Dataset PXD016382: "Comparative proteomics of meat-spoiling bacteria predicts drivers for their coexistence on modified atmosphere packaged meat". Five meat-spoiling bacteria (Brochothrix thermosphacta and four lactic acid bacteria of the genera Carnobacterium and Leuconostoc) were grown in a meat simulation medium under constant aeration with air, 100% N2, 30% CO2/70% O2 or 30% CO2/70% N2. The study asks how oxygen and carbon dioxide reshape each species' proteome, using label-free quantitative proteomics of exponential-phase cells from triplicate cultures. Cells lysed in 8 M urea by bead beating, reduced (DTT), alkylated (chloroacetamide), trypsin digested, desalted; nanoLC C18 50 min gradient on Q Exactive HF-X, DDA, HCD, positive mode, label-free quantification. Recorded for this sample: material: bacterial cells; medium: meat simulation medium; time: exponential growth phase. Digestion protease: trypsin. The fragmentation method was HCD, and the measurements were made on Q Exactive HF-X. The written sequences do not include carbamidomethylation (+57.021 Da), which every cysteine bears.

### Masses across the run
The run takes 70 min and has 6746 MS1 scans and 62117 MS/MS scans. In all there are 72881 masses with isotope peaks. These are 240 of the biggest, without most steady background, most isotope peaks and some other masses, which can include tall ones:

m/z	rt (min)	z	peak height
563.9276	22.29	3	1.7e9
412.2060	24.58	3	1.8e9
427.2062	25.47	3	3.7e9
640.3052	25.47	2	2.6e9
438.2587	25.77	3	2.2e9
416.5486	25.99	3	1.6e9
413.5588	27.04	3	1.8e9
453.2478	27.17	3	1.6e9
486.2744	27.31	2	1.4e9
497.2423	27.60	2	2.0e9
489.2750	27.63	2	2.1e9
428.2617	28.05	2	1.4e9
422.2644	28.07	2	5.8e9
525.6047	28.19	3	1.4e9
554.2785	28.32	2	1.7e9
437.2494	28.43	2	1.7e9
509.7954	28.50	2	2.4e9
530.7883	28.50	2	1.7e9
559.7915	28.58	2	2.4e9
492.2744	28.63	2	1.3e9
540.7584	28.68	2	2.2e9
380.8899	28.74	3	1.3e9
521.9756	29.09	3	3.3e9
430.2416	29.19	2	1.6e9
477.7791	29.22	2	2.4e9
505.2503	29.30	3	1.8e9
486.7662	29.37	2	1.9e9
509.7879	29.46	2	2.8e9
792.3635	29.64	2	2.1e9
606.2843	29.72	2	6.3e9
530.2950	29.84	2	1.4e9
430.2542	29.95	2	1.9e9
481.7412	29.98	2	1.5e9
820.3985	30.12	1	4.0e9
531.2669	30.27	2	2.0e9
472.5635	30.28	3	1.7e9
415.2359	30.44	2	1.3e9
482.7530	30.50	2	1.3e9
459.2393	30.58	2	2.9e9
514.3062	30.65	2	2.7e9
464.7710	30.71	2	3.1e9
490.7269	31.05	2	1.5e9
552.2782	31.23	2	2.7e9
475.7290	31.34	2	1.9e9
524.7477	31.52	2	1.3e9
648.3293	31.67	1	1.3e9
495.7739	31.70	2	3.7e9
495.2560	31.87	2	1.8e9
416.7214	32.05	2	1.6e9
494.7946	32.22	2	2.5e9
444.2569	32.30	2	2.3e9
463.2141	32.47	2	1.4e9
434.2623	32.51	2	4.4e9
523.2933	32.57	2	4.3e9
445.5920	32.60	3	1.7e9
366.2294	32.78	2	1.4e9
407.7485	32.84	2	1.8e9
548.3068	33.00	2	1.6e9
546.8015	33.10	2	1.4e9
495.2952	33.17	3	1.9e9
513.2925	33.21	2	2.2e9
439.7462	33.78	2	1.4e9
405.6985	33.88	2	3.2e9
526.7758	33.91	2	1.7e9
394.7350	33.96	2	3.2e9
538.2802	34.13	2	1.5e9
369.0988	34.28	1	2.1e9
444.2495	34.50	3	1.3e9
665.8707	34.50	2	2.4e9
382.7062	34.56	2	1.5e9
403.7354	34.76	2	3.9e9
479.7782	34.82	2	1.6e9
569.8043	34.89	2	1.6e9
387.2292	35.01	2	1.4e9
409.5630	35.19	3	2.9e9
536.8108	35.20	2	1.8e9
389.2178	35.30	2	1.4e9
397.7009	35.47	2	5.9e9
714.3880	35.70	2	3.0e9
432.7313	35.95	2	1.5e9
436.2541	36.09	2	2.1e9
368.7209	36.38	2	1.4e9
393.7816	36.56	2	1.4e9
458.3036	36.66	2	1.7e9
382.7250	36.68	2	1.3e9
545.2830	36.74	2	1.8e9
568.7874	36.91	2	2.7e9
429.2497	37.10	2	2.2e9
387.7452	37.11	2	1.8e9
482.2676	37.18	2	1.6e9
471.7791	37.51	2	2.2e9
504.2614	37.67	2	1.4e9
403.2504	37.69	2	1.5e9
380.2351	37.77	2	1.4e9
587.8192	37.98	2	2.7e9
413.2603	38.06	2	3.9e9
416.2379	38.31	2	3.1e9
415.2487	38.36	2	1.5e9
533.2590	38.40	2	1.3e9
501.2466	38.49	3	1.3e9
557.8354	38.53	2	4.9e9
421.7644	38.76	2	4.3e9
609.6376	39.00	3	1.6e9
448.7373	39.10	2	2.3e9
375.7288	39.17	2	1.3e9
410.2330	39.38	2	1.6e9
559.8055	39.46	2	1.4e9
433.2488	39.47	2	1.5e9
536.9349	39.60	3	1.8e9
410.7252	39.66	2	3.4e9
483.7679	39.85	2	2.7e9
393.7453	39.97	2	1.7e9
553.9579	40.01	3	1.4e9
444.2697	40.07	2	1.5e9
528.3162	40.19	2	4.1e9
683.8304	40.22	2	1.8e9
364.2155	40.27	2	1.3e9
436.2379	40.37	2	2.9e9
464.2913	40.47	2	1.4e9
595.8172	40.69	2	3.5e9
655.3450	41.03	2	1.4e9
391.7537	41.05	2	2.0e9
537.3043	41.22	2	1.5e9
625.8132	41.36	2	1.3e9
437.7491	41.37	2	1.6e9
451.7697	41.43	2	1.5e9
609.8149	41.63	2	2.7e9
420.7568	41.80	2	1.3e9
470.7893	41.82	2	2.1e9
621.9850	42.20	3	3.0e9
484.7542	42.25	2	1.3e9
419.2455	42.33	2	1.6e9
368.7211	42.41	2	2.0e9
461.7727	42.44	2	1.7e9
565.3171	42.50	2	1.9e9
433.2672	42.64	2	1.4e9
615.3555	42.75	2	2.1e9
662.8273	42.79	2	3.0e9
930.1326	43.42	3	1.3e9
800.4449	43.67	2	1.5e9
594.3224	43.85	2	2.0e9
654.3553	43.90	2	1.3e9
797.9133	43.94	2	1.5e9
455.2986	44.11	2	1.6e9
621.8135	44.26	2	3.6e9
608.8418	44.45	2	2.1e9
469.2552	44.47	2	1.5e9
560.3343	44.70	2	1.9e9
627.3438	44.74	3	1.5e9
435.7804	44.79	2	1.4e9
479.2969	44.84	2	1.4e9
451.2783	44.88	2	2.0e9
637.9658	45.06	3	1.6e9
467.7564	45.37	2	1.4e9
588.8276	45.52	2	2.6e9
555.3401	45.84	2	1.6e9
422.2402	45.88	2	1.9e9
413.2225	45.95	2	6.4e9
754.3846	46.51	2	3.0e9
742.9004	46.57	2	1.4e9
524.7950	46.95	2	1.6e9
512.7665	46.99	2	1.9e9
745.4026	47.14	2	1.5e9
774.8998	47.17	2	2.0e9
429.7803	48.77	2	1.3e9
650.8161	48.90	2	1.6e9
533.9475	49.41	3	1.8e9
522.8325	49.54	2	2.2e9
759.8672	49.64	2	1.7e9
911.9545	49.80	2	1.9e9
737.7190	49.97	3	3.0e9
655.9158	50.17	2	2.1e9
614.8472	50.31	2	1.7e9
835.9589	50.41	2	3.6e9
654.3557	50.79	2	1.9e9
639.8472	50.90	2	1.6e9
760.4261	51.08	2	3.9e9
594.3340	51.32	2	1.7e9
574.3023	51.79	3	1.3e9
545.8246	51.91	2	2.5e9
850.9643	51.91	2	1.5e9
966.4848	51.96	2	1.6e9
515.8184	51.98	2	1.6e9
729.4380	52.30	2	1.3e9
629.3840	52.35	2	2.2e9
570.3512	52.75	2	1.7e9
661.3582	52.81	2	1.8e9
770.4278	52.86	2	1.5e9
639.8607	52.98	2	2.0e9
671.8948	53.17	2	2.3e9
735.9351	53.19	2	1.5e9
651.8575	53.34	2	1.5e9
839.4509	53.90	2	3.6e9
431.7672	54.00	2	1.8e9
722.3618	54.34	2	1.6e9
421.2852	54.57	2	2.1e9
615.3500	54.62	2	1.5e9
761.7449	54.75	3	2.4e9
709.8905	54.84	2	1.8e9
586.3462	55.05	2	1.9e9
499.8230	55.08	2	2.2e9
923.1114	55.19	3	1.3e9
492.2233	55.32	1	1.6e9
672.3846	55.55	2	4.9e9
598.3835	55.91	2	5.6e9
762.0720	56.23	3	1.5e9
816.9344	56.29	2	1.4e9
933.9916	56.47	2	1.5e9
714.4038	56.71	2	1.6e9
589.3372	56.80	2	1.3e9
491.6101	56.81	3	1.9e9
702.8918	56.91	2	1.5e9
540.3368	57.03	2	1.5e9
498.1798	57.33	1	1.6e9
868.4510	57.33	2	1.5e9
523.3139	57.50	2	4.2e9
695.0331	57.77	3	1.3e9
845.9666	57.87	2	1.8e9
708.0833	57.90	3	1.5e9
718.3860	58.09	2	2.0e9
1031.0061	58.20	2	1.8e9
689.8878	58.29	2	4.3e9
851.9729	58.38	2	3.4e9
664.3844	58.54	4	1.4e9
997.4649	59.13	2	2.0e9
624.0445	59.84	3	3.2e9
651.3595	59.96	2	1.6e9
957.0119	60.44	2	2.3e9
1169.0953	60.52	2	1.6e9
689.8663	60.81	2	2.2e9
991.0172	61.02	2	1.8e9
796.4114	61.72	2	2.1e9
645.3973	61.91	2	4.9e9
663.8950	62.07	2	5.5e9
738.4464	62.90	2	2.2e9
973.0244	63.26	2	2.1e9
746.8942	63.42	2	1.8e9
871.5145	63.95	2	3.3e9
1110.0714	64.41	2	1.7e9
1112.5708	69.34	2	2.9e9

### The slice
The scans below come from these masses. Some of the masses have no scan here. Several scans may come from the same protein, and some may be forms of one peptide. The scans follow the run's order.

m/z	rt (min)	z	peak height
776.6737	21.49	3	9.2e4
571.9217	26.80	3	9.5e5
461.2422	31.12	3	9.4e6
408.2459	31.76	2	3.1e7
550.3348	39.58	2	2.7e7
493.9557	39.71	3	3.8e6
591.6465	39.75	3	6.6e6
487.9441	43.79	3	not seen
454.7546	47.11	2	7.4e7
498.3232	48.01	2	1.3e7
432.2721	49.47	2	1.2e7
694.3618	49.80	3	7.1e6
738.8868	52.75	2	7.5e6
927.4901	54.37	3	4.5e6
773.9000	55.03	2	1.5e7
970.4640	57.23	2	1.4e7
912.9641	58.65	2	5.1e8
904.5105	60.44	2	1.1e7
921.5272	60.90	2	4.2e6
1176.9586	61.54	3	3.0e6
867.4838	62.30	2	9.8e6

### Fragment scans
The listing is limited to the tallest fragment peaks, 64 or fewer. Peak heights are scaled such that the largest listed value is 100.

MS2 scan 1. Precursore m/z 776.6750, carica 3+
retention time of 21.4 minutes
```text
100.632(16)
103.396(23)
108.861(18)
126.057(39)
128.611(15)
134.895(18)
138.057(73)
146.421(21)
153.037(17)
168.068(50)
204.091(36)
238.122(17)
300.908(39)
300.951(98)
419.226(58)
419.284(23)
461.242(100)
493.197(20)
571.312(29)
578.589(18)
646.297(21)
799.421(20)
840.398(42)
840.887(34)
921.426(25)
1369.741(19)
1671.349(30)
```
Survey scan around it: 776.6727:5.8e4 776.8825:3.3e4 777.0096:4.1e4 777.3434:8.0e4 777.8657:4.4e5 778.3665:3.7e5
Identified fragments: no assignments
Putative peptide: unidentified

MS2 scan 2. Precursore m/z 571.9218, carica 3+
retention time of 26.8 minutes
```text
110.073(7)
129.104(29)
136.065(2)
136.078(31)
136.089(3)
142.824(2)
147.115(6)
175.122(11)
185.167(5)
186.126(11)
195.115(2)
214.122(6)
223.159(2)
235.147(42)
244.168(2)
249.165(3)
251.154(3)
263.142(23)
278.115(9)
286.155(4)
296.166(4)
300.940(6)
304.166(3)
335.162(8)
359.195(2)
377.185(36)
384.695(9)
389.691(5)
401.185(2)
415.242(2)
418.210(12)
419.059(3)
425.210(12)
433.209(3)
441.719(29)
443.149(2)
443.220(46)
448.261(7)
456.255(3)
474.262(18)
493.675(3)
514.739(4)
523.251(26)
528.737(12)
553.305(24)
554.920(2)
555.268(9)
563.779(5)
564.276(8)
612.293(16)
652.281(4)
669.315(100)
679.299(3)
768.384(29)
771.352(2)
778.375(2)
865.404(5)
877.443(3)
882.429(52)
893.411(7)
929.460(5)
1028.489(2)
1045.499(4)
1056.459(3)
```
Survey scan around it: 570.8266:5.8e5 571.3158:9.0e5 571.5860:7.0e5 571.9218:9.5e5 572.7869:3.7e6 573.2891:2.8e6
Identified fragments: no assignments
Putative peptide: no confident match

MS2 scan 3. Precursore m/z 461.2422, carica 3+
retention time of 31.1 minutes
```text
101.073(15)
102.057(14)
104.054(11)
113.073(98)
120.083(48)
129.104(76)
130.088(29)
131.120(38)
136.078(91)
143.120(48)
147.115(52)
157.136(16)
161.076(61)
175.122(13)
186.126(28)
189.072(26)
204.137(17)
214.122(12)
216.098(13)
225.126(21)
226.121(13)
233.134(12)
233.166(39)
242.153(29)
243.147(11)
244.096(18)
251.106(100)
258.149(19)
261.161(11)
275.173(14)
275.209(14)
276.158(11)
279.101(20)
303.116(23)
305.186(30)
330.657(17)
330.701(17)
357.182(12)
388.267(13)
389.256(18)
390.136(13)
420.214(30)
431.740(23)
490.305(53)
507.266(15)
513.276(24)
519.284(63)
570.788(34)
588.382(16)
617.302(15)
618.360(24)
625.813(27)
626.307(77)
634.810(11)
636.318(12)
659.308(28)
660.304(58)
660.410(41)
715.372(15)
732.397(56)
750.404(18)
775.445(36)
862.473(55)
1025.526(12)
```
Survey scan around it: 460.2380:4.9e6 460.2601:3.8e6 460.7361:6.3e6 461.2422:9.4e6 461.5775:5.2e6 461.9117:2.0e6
Identified fragments: 147.115: y1; 275.209: y2; 389.256: y3; 490.305: y4; 660.410: y6; 775.445: y7; 862.473: y8; 431.740: y8++; 1025.526: y9; 513.276: y9++; 570.788: y10++; 634.810: y11++; 242.153: b2; 357.182: b3; 129.104: y1-H2O; 130.088: y1-NH3; 625.813: y11-H2O++; 626.307: y11-NH3++; 225.126: b2-NH3; 101.073: imm. Q; 136.078: imm. Y
Putative peptide: IQDYSDGLTNKK
How sure: confident
Close rivals: none
Probable second peptide in the scan: GMNVVDTGK, charge 2, m/z 460.74; its peaks: 189.072: b2; 204.137: y2; 303.116: b3; 305.186: y3; 420.214: y4; 519.284: y5; 732.397: y7

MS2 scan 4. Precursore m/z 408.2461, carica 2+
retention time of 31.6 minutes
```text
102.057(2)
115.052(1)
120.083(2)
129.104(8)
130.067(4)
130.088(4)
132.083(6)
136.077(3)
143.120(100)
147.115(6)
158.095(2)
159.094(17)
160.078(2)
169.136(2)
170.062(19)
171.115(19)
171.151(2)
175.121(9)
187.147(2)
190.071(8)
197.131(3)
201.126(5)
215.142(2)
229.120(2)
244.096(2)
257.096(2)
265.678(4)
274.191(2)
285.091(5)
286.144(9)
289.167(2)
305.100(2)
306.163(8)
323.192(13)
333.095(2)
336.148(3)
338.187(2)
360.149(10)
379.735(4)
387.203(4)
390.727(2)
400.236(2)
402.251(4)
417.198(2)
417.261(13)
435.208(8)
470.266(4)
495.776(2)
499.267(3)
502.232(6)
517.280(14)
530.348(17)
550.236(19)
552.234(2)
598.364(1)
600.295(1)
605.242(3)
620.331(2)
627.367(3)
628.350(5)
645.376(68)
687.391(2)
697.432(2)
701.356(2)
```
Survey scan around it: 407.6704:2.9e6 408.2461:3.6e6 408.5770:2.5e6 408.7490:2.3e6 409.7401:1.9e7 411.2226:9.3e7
Identified fragments: no assignments
Putative peptide: not identified

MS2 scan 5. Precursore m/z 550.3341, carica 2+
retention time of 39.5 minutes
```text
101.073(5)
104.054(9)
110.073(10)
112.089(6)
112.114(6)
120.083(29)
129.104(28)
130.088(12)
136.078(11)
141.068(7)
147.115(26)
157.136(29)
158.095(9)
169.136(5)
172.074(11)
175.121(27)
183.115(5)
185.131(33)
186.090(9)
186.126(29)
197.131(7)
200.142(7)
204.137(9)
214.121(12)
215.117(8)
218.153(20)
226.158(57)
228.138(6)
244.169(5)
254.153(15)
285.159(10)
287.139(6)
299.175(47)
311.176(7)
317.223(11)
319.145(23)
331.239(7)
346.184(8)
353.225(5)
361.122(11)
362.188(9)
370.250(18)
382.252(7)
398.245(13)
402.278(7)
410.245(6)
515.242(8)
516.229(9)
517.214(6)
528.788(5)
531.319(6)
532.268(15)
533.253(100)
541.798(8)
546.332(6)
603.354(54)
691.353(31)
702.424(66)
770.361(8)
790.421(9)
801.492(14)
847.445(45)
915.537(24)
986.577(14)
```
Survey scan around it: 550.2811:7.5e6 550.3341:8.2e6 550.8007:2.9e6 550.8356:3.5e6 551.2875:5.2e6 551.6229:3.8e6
Identified fragments: 147.115: y1; 204.137: y2; 317.223: y3; 546.332: y5; 603.354: y6; 702.424: y7; 801.492: y8; 915.537: y9; 986.577: y10; 185.131: b2; 299.175: b3; 398.245: b4; 129.104: y1-H2O; 130.088: y1-NH3; 186.126: y2-H2O; 157.136: a2; 370.250: a4; 285.159: int(ANV); 287.139: int(GTQ); 101.073: imm. Q
Putative peptide: IANVVGTQLGK
How sure: confident
Close rivals: none

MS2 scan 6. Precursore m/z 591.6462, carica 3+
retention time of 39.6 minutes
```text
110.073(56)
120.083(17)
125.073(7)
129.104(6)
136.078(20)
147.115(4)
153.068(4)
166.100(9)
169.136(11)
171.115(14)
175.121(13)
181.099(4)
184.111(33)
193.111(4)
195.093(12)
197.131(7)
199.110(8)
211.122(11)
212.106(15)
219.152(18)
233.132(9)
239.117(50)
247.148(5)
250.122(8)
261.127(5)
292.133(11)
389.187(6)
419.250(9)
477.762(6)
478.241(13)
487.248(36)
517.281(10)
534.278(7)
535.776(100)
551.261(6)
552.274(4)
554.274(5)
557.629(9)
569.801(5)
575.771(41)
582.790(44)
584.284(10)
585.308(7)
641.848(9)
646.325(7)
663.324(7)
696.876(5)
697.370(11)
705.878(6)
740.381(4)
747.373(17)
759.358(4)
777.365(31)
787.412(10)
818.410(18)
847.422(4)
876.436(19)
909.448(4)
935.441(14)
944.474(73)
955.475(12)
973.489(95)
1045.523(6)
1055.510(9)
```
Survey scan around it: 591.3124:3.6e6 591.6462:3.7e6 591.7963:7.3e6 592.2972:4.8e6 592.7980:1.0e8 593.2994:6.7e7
Identified fragments: 175.121: y1; 517.281: y5; 646.325: y6; 747.373: y7; 818.410: y8; 955.475: y9; 478.241: y9++; 585.308: y11++; 641.848: y12++; 705.878: y13++; 787.412: y14++; 557.629: y15+++; 199.110: b2; 477.762: b8++; 696.876: y13-H2O++; 697.370: y13-NH3++; 181.099: b2-H2O; 171.115: a2; 389.187: int(PYQ); 110.073: imm. H; 136.078: imm. Y
Putative peptide: TPYQLTIHATEGSPTR as its M+1 isotope
How sure: confident
Close rivals: none

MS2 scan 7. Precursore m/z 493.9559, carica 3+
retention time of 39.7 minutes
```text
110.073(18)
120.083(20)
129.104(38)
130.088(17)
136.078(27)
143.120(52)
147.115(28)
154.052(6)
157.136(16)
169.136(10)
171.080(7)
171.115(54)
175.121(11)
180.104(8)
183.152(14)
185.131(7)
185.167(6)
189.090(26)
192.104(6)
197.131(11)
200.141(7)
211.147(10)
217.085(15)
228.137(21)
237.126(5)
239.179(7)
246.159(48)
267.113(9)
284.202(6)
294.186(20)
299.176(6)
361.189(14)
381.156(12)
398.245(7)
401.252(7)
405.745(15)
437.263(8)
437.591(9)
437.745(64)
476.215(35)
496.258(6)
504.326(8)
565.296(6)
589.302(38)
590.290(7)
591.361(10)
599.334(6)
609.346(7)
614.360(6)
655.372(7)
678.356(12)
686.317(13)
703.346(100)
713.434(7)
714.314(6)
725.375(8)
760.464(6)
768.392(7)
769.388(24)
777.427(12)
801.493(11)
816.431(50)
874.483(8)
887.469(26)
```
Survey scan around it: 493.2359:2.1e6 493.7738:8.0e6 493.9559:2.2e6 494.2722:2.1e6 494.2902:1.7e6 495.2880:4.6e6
Identified fragments: 147.115: y1; 294.186: y2; 504.326: y4; 591.361: y5; 801.493: y7; 401.252: y7++; 655.372: y11++; 171.115: b2; 129.104: y1-H2O; 130.088: y1-NH3; 143.120: a2; 381.156: int(HEN); 110.073: imm. H; 120.083: imm. F
Putative peptide: GIHENKPLSPLFK
How sure: confident
Close rivals: none
Probable second peptide in the scan: VAINIDDAR, charge 2, m/z 493.77; its peaks: 175.121: y1; 246.159: y2; 284.202: b3; 361.189: y3; 398.245: b4; 476.215: y4; 589.302: y5; 703.346: y6; 816.431: y7; 887.469: y8

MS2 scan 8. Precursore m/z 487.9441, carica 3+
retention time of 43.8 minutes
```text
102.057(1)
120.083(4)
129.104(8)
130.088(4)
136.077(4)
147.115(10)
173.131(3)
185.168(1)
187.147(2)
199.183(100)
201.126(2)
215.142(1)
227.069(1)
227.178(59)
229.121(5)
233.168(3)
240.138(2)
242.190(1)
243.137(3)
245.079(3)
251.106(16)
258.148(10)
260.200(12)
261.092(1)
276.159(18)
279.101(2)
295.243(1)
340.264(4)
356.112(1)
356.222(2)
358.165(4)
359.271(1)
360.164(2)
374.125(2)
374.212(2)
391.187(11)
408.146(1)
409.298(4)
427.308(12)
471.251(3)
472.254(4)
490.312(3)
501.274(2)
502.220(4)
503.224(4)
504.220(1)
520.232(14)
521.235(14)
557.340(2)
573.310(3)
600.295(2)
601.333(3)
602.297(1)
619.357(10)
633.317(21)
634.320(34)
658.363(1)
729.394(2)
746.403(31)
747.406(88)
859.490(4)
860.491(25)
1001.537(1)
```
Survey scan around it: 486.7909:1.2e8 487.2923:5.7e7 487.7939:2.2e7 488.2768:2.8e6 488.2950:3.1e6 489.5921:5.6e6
Identified fragments: 147.115: y1; 276.159: y2; 557.340: y5; 1001.537: y9; 501.274: y9++; 601.333: y11++; 658.363: b12++; 129.104: y1-H2O; 130.088: y1-NH3; 258.148: y2-H2O; 233.168: a2; 102.057: imm. E; 120.083: imm. F
Putative peptide: IFSLN(deam)SNKPLAEK
How sure: possible
Close rivals: IFSLNSN(deam)KPLAEK (unlikely)

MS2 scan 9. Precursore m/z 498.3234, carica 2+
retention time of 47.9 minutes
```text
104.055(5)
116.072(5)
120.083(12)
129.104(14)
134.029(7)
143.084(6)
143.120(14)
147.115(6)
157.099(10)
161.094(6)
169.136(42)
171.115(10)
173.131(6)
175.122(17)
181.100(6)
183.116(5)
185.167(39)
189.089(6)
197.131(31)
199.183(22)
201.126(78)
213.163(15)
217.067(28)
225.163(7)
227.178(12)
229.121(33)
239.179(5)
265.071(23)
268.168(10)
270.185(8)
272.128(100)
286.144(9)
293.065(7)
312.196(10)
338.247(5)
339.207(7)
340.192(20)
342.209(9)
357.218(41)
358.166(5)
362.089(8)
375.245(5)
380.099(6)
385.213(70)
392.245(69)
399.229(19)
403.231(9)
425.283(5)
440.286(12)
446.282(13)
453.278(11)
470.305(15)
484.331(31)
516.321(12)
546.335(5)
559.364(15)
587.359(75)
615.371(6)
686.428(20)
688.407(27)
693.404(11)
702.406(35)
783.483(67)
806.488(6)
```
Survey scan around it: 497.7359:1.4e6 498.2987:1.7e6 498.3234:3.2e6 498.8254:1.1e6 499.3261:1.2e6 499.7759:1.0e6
Identified fragments: 175.122: y1; 403.231: y3; 516.321: y4; 587.359: y5; 686.428: y6; 783.483: y7; 392.245: y7++; 213.163: b2; 185.167: a2; 268.168: int(PVA); 342.209: int(LVE)
Putative peptide: IVPVALVER
How sure: confident
Close rivals: none

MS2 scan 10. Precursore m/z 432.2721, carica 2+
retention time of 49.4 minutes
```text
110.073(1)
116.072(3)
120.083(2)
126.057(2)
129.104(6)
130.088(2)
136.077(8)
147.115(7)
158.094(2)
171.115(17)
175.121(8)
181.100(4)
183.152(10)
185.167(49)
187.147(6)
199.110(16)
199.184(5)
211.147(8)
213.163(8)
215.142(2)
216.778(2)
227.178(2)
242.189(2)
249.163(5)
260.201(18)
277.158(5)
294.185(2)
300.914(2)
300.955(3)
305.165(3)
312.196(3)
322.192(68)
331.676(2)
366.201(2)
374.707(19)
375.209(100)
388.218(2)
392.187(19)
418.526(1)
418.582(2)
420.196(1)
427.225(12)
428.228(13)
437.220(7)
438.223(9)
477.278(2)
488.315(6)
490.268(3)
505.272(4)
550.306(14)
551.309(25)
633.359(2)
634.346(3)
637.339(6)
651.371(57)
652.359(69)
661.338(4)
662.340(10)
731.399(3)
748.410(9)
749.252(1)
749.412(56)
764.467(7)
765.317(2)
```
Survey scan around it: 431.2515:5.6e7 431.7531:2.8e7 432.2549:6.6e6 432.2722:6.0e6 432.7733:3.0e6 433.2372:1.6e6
Identified fragments: 147.115: y1; 260.201: y2; 488.315: y4; 764.467: y6; 213.163: b2; 129.104: y1-H2O; 130.088: y1-NH3; 242.189: y2-H2O; 185.167: a2; 392.187: int(YLD); 505.272: int(IYLD); 136.077: imm. Y
Putative peptide: VIYLDLK
How sure: probable
Close rivals: none
Probable second peptide in the scan: IPTLDFR, charge 2, m/z 431.25; its peaks: 175.121: y1; 211.147: b2; 312.196: b3; 322.192: y2; 437.220: y3; 550.306: y4; 748.410: y6

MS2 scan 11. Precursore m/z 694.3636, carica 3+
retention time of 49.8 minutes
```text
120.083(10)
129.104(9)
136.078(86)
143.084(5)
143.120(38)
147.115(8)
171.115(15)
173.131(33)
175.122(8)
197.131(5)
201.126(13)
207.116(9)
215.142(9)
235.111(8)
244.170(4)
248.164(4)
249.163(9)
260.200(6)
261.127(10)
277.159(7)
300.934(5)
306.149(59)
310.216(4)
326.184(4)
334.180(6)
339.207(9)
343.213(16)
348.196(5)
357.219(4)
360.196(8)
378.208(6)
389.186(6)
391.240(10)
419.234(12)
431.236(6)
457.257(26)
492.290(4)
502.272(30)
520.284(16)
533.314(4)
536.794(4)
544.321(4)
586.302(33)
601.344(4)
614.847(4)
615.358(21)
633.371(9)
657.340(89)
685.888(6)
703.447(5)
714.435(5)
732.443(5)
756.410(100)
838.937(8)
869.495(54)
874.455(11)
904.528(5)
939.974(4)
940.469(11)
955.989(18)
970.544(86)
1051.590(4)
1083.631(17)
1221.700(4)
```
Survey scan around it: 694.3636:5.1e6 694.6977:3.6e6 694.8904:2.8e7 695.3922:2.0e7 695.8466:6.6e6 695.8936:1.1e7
Identified fragments: 147.115: y1; 260.200: y2; 703.447: y7; 904.528: y9; 1051.590: y10; 1221.700: y12; 838.937: y16++; 874.455: y17++; 955.989: y18++; 171.115: b2; 334.180: b3; 129.104: y1-H2O; 143.120: a2; 348.196: int(LFS); 120.083: imm. F; 136.078: imm. Y
Putative peptide: AVYACASHGLFSNGATTILK
How sure: probable
Close rivals: none
Probable second peptide in the scan: AAYLTLVAENPAR, charge 2, m/z 694.89; its peaks: 143.084: b2; 175.122: y1; 306.149: b3; 343.213: y3; 419.234: b4; 457.257: y4; 520.284: b5; 586.302: y5; 633.371: b6; 657.340: y6; 732.443: b7; 756.410: y7; 869.495: y8; 970.544: y9; 1083.631: y10

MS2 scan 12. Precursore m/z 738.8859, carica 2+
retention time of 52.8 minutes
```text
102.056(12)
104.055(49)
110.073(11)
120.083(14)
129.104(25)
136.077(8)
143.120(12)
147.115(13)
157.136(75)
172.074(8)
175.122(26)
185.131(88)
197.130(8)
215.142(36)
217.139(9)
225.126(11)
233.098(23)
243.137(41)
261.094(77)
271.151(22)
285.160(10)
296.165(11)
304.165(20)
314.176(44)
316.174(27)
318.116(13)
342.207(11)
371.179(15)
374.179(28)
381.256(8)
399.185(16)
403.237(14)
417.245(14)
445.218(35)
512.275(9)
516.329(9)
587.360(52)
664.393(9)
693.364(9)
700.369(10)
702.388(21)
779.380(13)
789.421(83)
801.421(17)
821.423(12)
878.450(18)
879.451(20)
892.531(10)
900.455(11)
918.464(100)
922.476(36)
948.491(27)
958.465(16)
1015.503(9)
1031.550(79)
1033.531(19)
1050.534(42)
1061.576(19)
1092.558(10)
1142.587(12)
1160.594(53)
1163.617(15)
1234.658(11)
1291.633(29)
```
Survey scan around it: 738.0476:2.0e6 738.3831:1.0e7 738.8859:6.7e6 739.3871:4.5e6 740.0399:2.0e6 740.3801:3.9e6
Identified fragments: 175.122: y1; 304.165: y2; 587.360: y5; 702.388: y6; 789.421: y7; 918.464: y8; 1031.550: y9; 1160.594: y10; 1291.633: y11; 185.131: b2; 316.174: b3; 445.218: b4; 900.455: y8-H2O; 1142.587: y10-H2O; 157.136: a2; 215.142: int(EL-CO); 225.126: int(EL-H2O); 233.098: int(ME-CO); 243.137: int(EL); 261.094: int(ME); 374.179: int(LME); 102.056: imm. E; 104.055: imm. M
Putative peptide: ALMELESDGLIER as its M+1 isotope
How sure: confident
Close rivals: none

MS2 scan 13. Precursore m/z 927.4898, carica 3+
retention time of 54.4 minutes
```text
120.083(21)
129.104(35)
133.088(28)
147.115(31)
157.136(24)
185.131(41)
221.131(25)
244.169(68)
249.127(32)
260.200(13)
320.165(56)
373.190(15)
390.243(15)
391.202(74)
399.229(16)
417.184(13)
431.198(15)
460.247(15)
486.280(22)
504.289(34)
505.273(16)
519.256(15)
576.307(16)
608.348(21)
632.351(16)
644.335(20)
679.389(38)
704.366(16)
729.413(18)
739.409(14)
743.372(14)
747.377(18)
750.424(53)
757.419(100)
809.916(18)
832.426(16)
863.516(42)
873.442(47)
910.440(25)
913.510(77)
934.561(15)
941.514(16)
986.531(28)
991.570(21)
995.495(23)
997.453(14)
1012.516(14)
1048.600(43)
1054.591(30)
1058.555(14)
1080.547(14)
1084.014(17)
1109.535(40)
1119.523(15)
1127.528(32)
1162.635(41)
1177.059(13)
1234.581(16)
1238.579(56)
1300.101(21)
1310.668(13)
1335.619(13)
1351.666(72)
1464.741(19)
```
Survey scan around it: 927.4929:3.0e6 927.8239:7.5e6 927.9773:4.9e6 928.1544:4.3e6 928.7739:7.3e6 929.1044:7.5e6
Identified fragments: 147.115: y1; 260.200: y2; 608.348: y5; 679.389: y6; 750.424: y7; 863.516: y8; 991.570: y10; 1048.600: y11; 1162.635: y12; 1012.516: y20++; 644.335: b6; 757.419: b7; 941.514: b9; 1054.591: b10; 809.916: b15++; 129.104: y1-H2O; 739.409: b7-H2O; 913.510: a9; 399.229: int(PSIT); 120.083: imm. F
Putative peptide: KLEGTDIPSITSDNFNGGALAANYALK
How sure: probable
Close rivals: none
Probable second peptide in the scan: TFAAILENYQQADGSVK, charge 2, m/z 927.98; its peaks: 249.127: b2; 320.165: b3; 390.243: y4; 391.202: b4; 504.289: b5; 576.307: y6; 704.366: y7; 832.426: y8; 995.495: y9; 1109.535: y10; 1238.579: y11; 1351.666: y12

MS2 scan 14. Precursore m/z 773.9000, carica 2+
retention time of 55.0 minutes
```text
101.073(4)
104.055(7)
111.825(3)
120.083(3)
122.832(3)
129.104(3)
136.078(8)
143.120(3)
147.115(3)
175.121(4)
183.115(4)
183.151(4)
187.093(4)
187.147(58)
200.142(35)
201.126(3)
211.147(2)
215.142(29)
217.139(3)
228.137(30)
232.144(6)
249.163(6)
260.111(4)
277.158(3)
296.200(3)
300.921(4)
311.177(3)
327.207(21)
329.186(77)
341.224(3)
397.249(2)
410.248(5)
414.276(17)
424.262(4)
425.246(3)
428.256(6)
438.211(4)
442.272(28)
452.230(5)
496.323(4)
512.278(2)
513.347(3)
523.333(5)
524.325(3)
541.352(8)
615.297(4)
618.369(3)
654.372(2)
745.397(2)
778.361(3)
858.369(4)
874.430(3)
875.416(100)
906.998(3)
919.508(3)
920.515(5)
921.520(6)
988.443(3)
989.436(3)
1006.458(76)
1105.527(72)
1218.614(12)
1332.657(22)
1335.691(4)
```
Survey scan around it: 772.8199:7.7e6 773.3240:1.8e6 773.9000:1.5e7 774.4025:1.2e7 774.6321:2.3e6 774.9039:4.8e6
Identified fragments: 175.121: y1; 232.144: y2; 452.230: y4; 615.297: y5; 778.361: y6; 875.416: y7; 438.211: y7++; 1006.458: y8; 1105.527: y9; 1218.614: y10; 1332.657: y11; 215.142: b2; 329.186: b3; 442.272: b4; 989.436: y8-NH3; 311.177: b3-H2O; 424.262: b4-H2O; 425.246: b4-NH3; 523.333: b5-H2O; 654.372: b6-H2O; 187.147: a2; 414.276: a4; 200.142: int(IN-CO); 228.137: int(IN); 327.207: int(NIV); 341.224: int(INI); 104.055: imm. M; 136.078: imm. Y
Putative peptide: TINIVMPYYGYGR
How sure: confident
Close rivals: none

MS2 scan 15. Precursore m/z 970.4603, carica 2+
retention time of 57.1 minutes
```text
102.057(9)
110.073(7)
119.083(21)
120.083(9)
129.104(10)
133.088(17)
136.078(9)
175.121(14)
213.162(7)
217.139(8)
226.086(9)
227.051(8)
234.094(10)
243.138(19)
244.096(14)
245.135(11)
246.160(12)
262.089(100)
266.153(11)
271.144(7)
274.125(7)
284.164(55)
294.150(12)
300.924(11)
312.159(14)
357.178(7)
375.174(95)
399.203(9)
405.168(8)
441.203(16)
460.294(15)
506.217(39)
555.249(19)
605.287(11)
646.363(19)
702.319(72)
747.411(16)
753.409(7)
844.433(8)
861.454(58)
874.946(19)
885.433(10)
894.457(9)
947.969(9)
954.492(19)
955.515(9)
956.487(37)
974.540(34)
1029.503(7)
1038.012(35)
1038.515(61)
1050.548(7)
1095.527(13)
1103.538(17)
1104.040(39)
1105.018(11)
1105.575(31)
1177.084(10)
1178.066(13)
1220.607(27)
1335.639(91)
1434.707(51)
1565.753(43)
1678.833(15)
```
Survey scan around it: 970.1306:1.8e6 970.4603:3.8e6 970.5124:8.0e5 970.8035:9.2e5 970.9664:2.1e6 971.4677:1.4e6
Identified fragments: 175.121: y1; 246.160: y2; 460.294: y4; 646.363: y6; 747.411: y7; 861.454: y8; 974.540: y9; 1105.575: y10; 1220.607: y11; 1335.639: y12; 1434.707: y13; 1565.753: y14; 1678.833: y15; 262.089: b2; 375.174: b3; 506.217: b4; 605.287: b5; 844.433: y8-NH3; 234.094: a2; 217.139: int(IM-CO); 245.135: int(IM); 274.125: int(CI); 405.168: int(CIM); 102.057: imm. E
Putative peptide: TCIMVDDMINTGETLAR
How sure: confident
Close rivals: none

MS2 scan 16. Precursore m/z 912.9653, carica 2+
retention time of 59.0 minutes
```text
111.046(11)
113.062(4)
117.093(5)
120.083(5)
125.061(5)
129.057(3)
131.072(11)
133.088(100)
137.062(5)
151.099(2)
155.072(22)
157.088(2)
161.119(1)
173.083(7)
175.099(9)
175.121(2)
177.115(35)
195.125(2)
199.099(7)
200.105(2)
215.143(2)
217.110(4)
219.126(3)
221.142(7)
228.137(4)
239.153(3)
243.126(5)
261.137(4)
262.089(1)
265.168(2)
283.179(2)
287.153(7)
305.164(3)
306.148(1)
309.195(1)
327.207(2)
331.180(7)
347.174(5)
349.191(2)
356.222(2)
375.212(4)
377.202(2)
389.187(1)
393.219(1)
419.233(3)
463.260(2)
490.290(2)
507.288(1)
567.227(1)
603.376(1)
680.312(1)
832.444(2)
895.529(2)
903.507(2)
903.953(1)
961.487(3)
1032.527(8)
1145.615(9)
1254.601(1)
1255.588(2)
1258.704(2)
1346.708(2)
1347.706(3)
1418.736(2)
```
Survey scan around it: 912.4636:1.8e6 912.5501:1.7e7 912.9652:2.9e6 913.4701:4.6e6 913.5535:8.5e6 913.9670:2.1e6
Identified fragments: 175.121: y1; 377.202: y3; 490.290: y4; 603.376: y5; 832.444: y7; 961.487: y8; 1032.527: y9; 1145.615: y10; 1258.704: y11; 1418.736: y12; 306.148: b3; 567.227: b5; 680.312: b6; 389.187: b4-H2O; 903.953: p-H2O++; 120.083: imm. F
Putative peptide: TGFTCIIAENDIIAMR
How sure: probable
Close rivals: none

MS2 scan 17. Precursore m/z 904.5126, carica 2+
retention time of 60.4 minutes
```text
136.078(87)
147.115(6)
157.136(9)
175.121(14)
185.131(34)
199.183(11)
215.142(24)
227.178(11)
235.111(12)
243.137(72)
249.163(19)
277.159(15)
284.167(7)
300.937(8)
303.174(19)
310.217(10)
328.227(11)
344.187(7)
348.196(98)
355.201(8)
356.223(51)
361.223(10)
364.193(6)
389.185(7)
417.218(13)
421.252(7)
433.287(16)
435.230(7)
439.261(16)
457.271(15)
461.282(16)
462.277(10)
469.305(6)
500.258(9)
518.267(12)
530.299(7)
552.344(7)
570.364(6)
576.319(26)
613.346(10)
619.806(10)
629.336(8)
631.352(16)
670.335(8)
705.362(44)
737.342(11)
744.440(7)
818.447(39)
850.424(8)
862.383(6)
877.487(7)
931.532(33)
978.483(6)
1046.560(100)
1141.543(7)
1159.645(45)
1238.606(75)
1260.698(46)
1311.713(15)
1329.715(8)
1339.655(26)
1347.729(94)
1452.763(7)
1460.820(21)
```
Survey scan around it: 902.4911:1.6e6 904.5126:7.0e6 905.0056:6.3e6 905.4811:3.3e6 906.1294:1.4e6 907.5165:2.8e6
Identified fragments: 175.121: y1; 361.223: y3; 462.277: y4; 576.319: y5; 705.362: y6; 818.447: y7; 931.532: y8; 1046.560: y9; 1159.645: y10; 1260.698: y11; 1347.729: y12; 1460.820: y13; 185.131: b2; 348.196: b3; 461.282: b4; 530.299: b5-H2O; 631.352: b6-H2O; 744.440: b7-H2O; 1329.715: b12-NH3; 157.136: a2; 433.287: a4; 199.183: int(LL-CO); 215.142: int(TI); 227.178: int(LL); 235.111: int(AY); 243.137: int(LE); 249.163: int(YL-CO); 277.159: int(YL); 356.223: int(LLE); 364.193: int(YLS); 435.230: int(AYLS); 136.078: imm. Y
Putative peptide: IAYLSTIDLLENTSVR
How sure: probable
Close rivals: none

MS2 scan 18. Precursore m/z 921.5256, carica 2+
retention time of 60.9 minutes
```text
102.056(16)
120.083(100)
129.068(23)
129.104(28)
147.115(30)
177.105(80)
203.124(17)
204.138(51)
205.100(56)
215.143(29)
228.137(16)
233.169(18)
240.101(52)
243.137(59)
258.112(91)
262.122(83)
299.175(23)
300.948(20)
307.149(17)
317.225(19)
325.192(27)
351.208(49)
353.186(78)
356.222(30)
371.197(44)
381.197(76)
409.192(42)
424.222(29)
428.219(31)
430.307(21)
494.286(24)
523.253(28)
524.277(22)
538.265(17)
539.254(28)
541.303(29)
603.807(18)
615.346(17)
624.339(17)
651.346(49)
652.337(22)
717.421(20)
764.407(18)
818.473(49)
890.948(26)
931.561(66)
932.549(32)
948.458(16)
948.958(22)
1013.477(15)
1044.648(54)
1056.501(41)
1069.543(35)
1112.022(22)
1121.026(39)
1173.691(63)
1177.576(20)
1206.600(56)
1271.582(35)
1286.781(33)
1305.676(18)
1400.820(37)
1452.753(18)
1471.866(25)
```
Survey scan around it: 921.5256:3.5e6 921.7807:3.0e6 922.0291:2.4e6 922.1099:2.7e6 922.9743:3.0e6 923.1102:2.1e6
Identified fragments: 147.115: y1; 204.138: y2; 317.225: y3; 430.307: y4; 717.421: y7; 818.473: y8; 931.561: y9; 1044.648: y10; 1173.691: y11; 1286.781: y12; 1400.820: y13; 1471.866: y14; 258.112: b2; 371.197: b3; 129.104: y1-H2O; 240.101: b2-H2O; 353.186: b3-H2O; 424.222: b4-H2O; 538.265: b5-H2O; 539.254: b5-NH3; 652.337: b6-NH3; 102.056: a1; 299.175: int(LAN); 356.222: int(LEI); 428.219: int(ANLE)
Putative peptide: EQLANLEIITSAELIGK
How sure: confident
Close rivals: none
Probable second peptide in the scan: GFGFIESEDGGDVFVHFSAIQGDGFK, charge 3, m/z 921.45; its peaks: 205.100: b2; 262.122: b3; 351.208: y3; 409.192: b4; 764.407: y7; 1069.543: y10; 1206.600: y11; 1305.676: y12; 1452.753: y13

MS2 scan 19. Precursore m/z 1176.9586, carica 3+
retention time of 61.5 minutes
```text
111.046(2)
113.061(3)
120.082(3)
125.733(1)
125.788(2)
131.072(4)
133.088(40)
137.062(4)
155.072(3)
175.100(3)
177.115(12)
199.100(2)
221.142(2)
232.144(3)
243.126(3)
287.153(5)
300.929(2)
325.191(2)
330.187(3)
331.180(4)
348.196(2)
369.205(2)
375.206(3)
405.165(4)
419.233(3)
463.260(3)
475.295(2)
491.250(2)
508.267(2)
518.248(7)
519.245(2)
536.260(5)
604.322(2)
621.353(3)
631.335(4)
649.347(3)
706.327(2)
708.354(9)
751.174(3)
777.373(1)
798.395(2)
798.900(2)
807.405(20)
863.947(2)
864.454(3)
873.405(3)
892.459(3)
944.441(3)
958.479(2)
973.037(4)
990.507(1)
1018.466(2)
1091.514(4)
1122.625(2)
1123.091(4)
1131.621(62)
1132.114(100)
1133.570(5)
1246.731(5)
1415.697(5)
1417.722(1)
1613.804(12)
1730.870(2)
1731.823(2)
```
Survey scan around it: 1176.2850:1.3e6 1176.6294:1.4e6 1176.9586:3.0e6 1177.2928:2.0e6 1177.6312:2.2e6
Identified fragments: 1613.804: y12; 807.405: y12++; 863.947: y13++; 892.459: y14++; 798.395: y12-H2O++; 798.900: y12-NH3++; 120.082: imm. F; 864.454: y13++ M+1
Putative peptide: LIFQLEPLMLMADDLGIPFKRELMDYTWK as its M+2 isotope
How sure: possible
Close rivals: LIFQ(deam)LEPLMLMADDLGIPFKRELMDYTWK as its M+1 isotope (unlikely)

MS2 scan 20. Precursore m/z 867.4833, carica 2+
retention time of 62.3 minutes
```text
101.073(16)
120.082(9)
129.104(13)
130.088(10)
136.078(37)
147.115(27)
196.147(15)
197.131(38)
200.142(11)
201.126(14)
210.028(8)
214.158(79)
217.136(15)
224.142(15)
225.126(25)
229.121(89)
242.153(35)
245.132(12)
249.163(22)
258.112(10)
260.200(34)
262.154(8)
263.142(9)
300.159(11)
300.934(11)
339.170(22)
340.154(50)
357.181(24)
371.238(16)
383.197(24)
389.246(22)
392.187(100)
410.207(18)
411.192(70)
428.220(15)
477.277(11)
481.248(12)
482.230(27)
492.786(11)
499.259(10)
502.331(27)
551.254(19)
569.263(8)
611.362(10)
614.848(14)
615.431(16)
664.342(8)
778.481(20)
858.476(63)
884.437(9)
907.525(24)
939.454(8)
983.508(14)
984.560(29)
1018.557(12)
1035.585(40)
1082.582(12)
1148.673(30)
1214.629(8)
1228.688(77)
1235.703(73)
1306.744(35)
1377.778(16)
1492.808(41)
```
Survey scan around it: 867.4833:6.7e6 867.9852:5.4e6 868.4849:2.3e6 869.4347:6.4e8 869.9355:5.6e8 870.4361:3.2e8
Identified fragments: 147.115: y1; 260.200: y2; 389.246: y3; 502.331: y4; 778.481: y6; 907.525: y7; 1035.585: y8; 1148.673: y9; 1235.703: y10; 1306.744: y11; 1377.778: y12; 1492.808: y13; 242.153: b2; 357.181: b3; 428.220: b4; 499.259: b5; 129.104: y1-H2O; 130.088: y1-NH3; 371.238: y3-H2O; 1018.557: y8-NH3; 224.142: b2-H2O; 225.126: b2-NH3; 339.170: b3-H2O; 340.154: b3-NH3; 410.207: b4-H2O; 411.192: b4-NH3; 481.248: b5-H2O; 482.230: b5-NH3; 569.263: b6-NH3; 939.454: b9-NH3; 1214.629: b11-H2O; 101.073: a1; 214.158: a2; 858.476: p-H2O++; 201.126: int(SL); 229.121: int(LD); 258.112: int(QE); 300.159: int(LDA); 136.078: imm. Y
Putative peptide: QLDAASLQEYLLEIK
How sure: confident
Close rivals: none

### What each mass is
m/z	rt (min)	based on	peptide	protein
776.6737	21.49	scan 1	unknown	-
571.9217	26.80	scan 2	unknown	-
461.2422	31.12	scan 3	IQDYSDGLTNKK	GntR family transcriptional regulator (A0A7Z8G5B9)
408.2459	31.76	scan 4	unknown	-
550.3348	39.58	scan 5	IANVVGTQLGK	prs
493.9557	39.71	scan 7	GIHENKPLSPLFK	prs
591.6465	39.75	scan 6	TPYQLTIHATEGSPTR as its M+1 isotope	GntR family transcriptional regulator (A0A7Z8G5B9)
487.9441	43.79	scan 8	IFSLN(deam)SNKPLAEK (only a guess)	prs, if the peptide is right
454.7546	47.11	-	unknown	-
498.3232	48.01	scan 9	IVPVALVER	GntR family transcriptional regulator (A0A7Z8G5B9)
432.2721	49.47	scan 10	VIYLDLK	GntR family transcriptional regulator (A0A7Z8G5B9)
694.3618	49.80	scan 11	AVYACASHGLFSNGATTILK	prs
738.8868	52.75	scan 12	ALMELESDGLIER as its M+1 isotope	GntR family transcriptional regulator (A0A7Z8G5B9)
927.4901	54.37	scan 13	KLEGTDIPSITSDNFNGGALAANYALK	a variant or close relative of GntR family transcriptional regulator (A0A7Z8G5B9)
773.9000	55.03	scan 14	TINIVMPYYGYGR	prs
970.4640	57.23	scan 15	TCIMVDDMINTGETLAR	prs
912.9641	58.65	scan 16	TGFTCIIAENDIIAMR	GntR family transcriptional regulator (A0A7Z8G5B9)
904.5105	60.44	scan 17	IAYLSTIDLLENTSVR	GntR family transcriptional regulator (A0A7Z8G5B9)
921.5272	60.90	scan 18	EQLANLEIITSAELIGK	prs
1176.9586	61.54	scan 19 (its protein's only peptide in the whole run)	LIFQLEPLMLMADDLGIPFKRELMDYTWK as its M+2 isotope (only a guess)	Glycoside hydrolase family 38 C-terminal domain-containing protein (A0AAW9JTP4), if the peptide is right (rests on one peptide)
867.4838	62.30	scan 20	QLDAASLQEYLLEIK	GntR family transcriptional regulator (A0A7Z8G5B9)

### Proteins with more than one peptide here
- Scans 3, 6, 9, 10, 12, 13, 16, 17 and 20: 9 peptides of GntR family transcriptional regulator (CKN69_04185, A0A7Z8G5B9) or of its close relatives.
- Scans 5, 7, 11, 14, 15 and 18: 6 peptides of Putative ribose-phosphate pyrophosphokinase (prs, A0A5F0N4F1). These scans cover residues 25-35, 90-102, 220-236, 248-267, 286-302 and 306-318 of its 319 residues. Scan 8 may belong here too.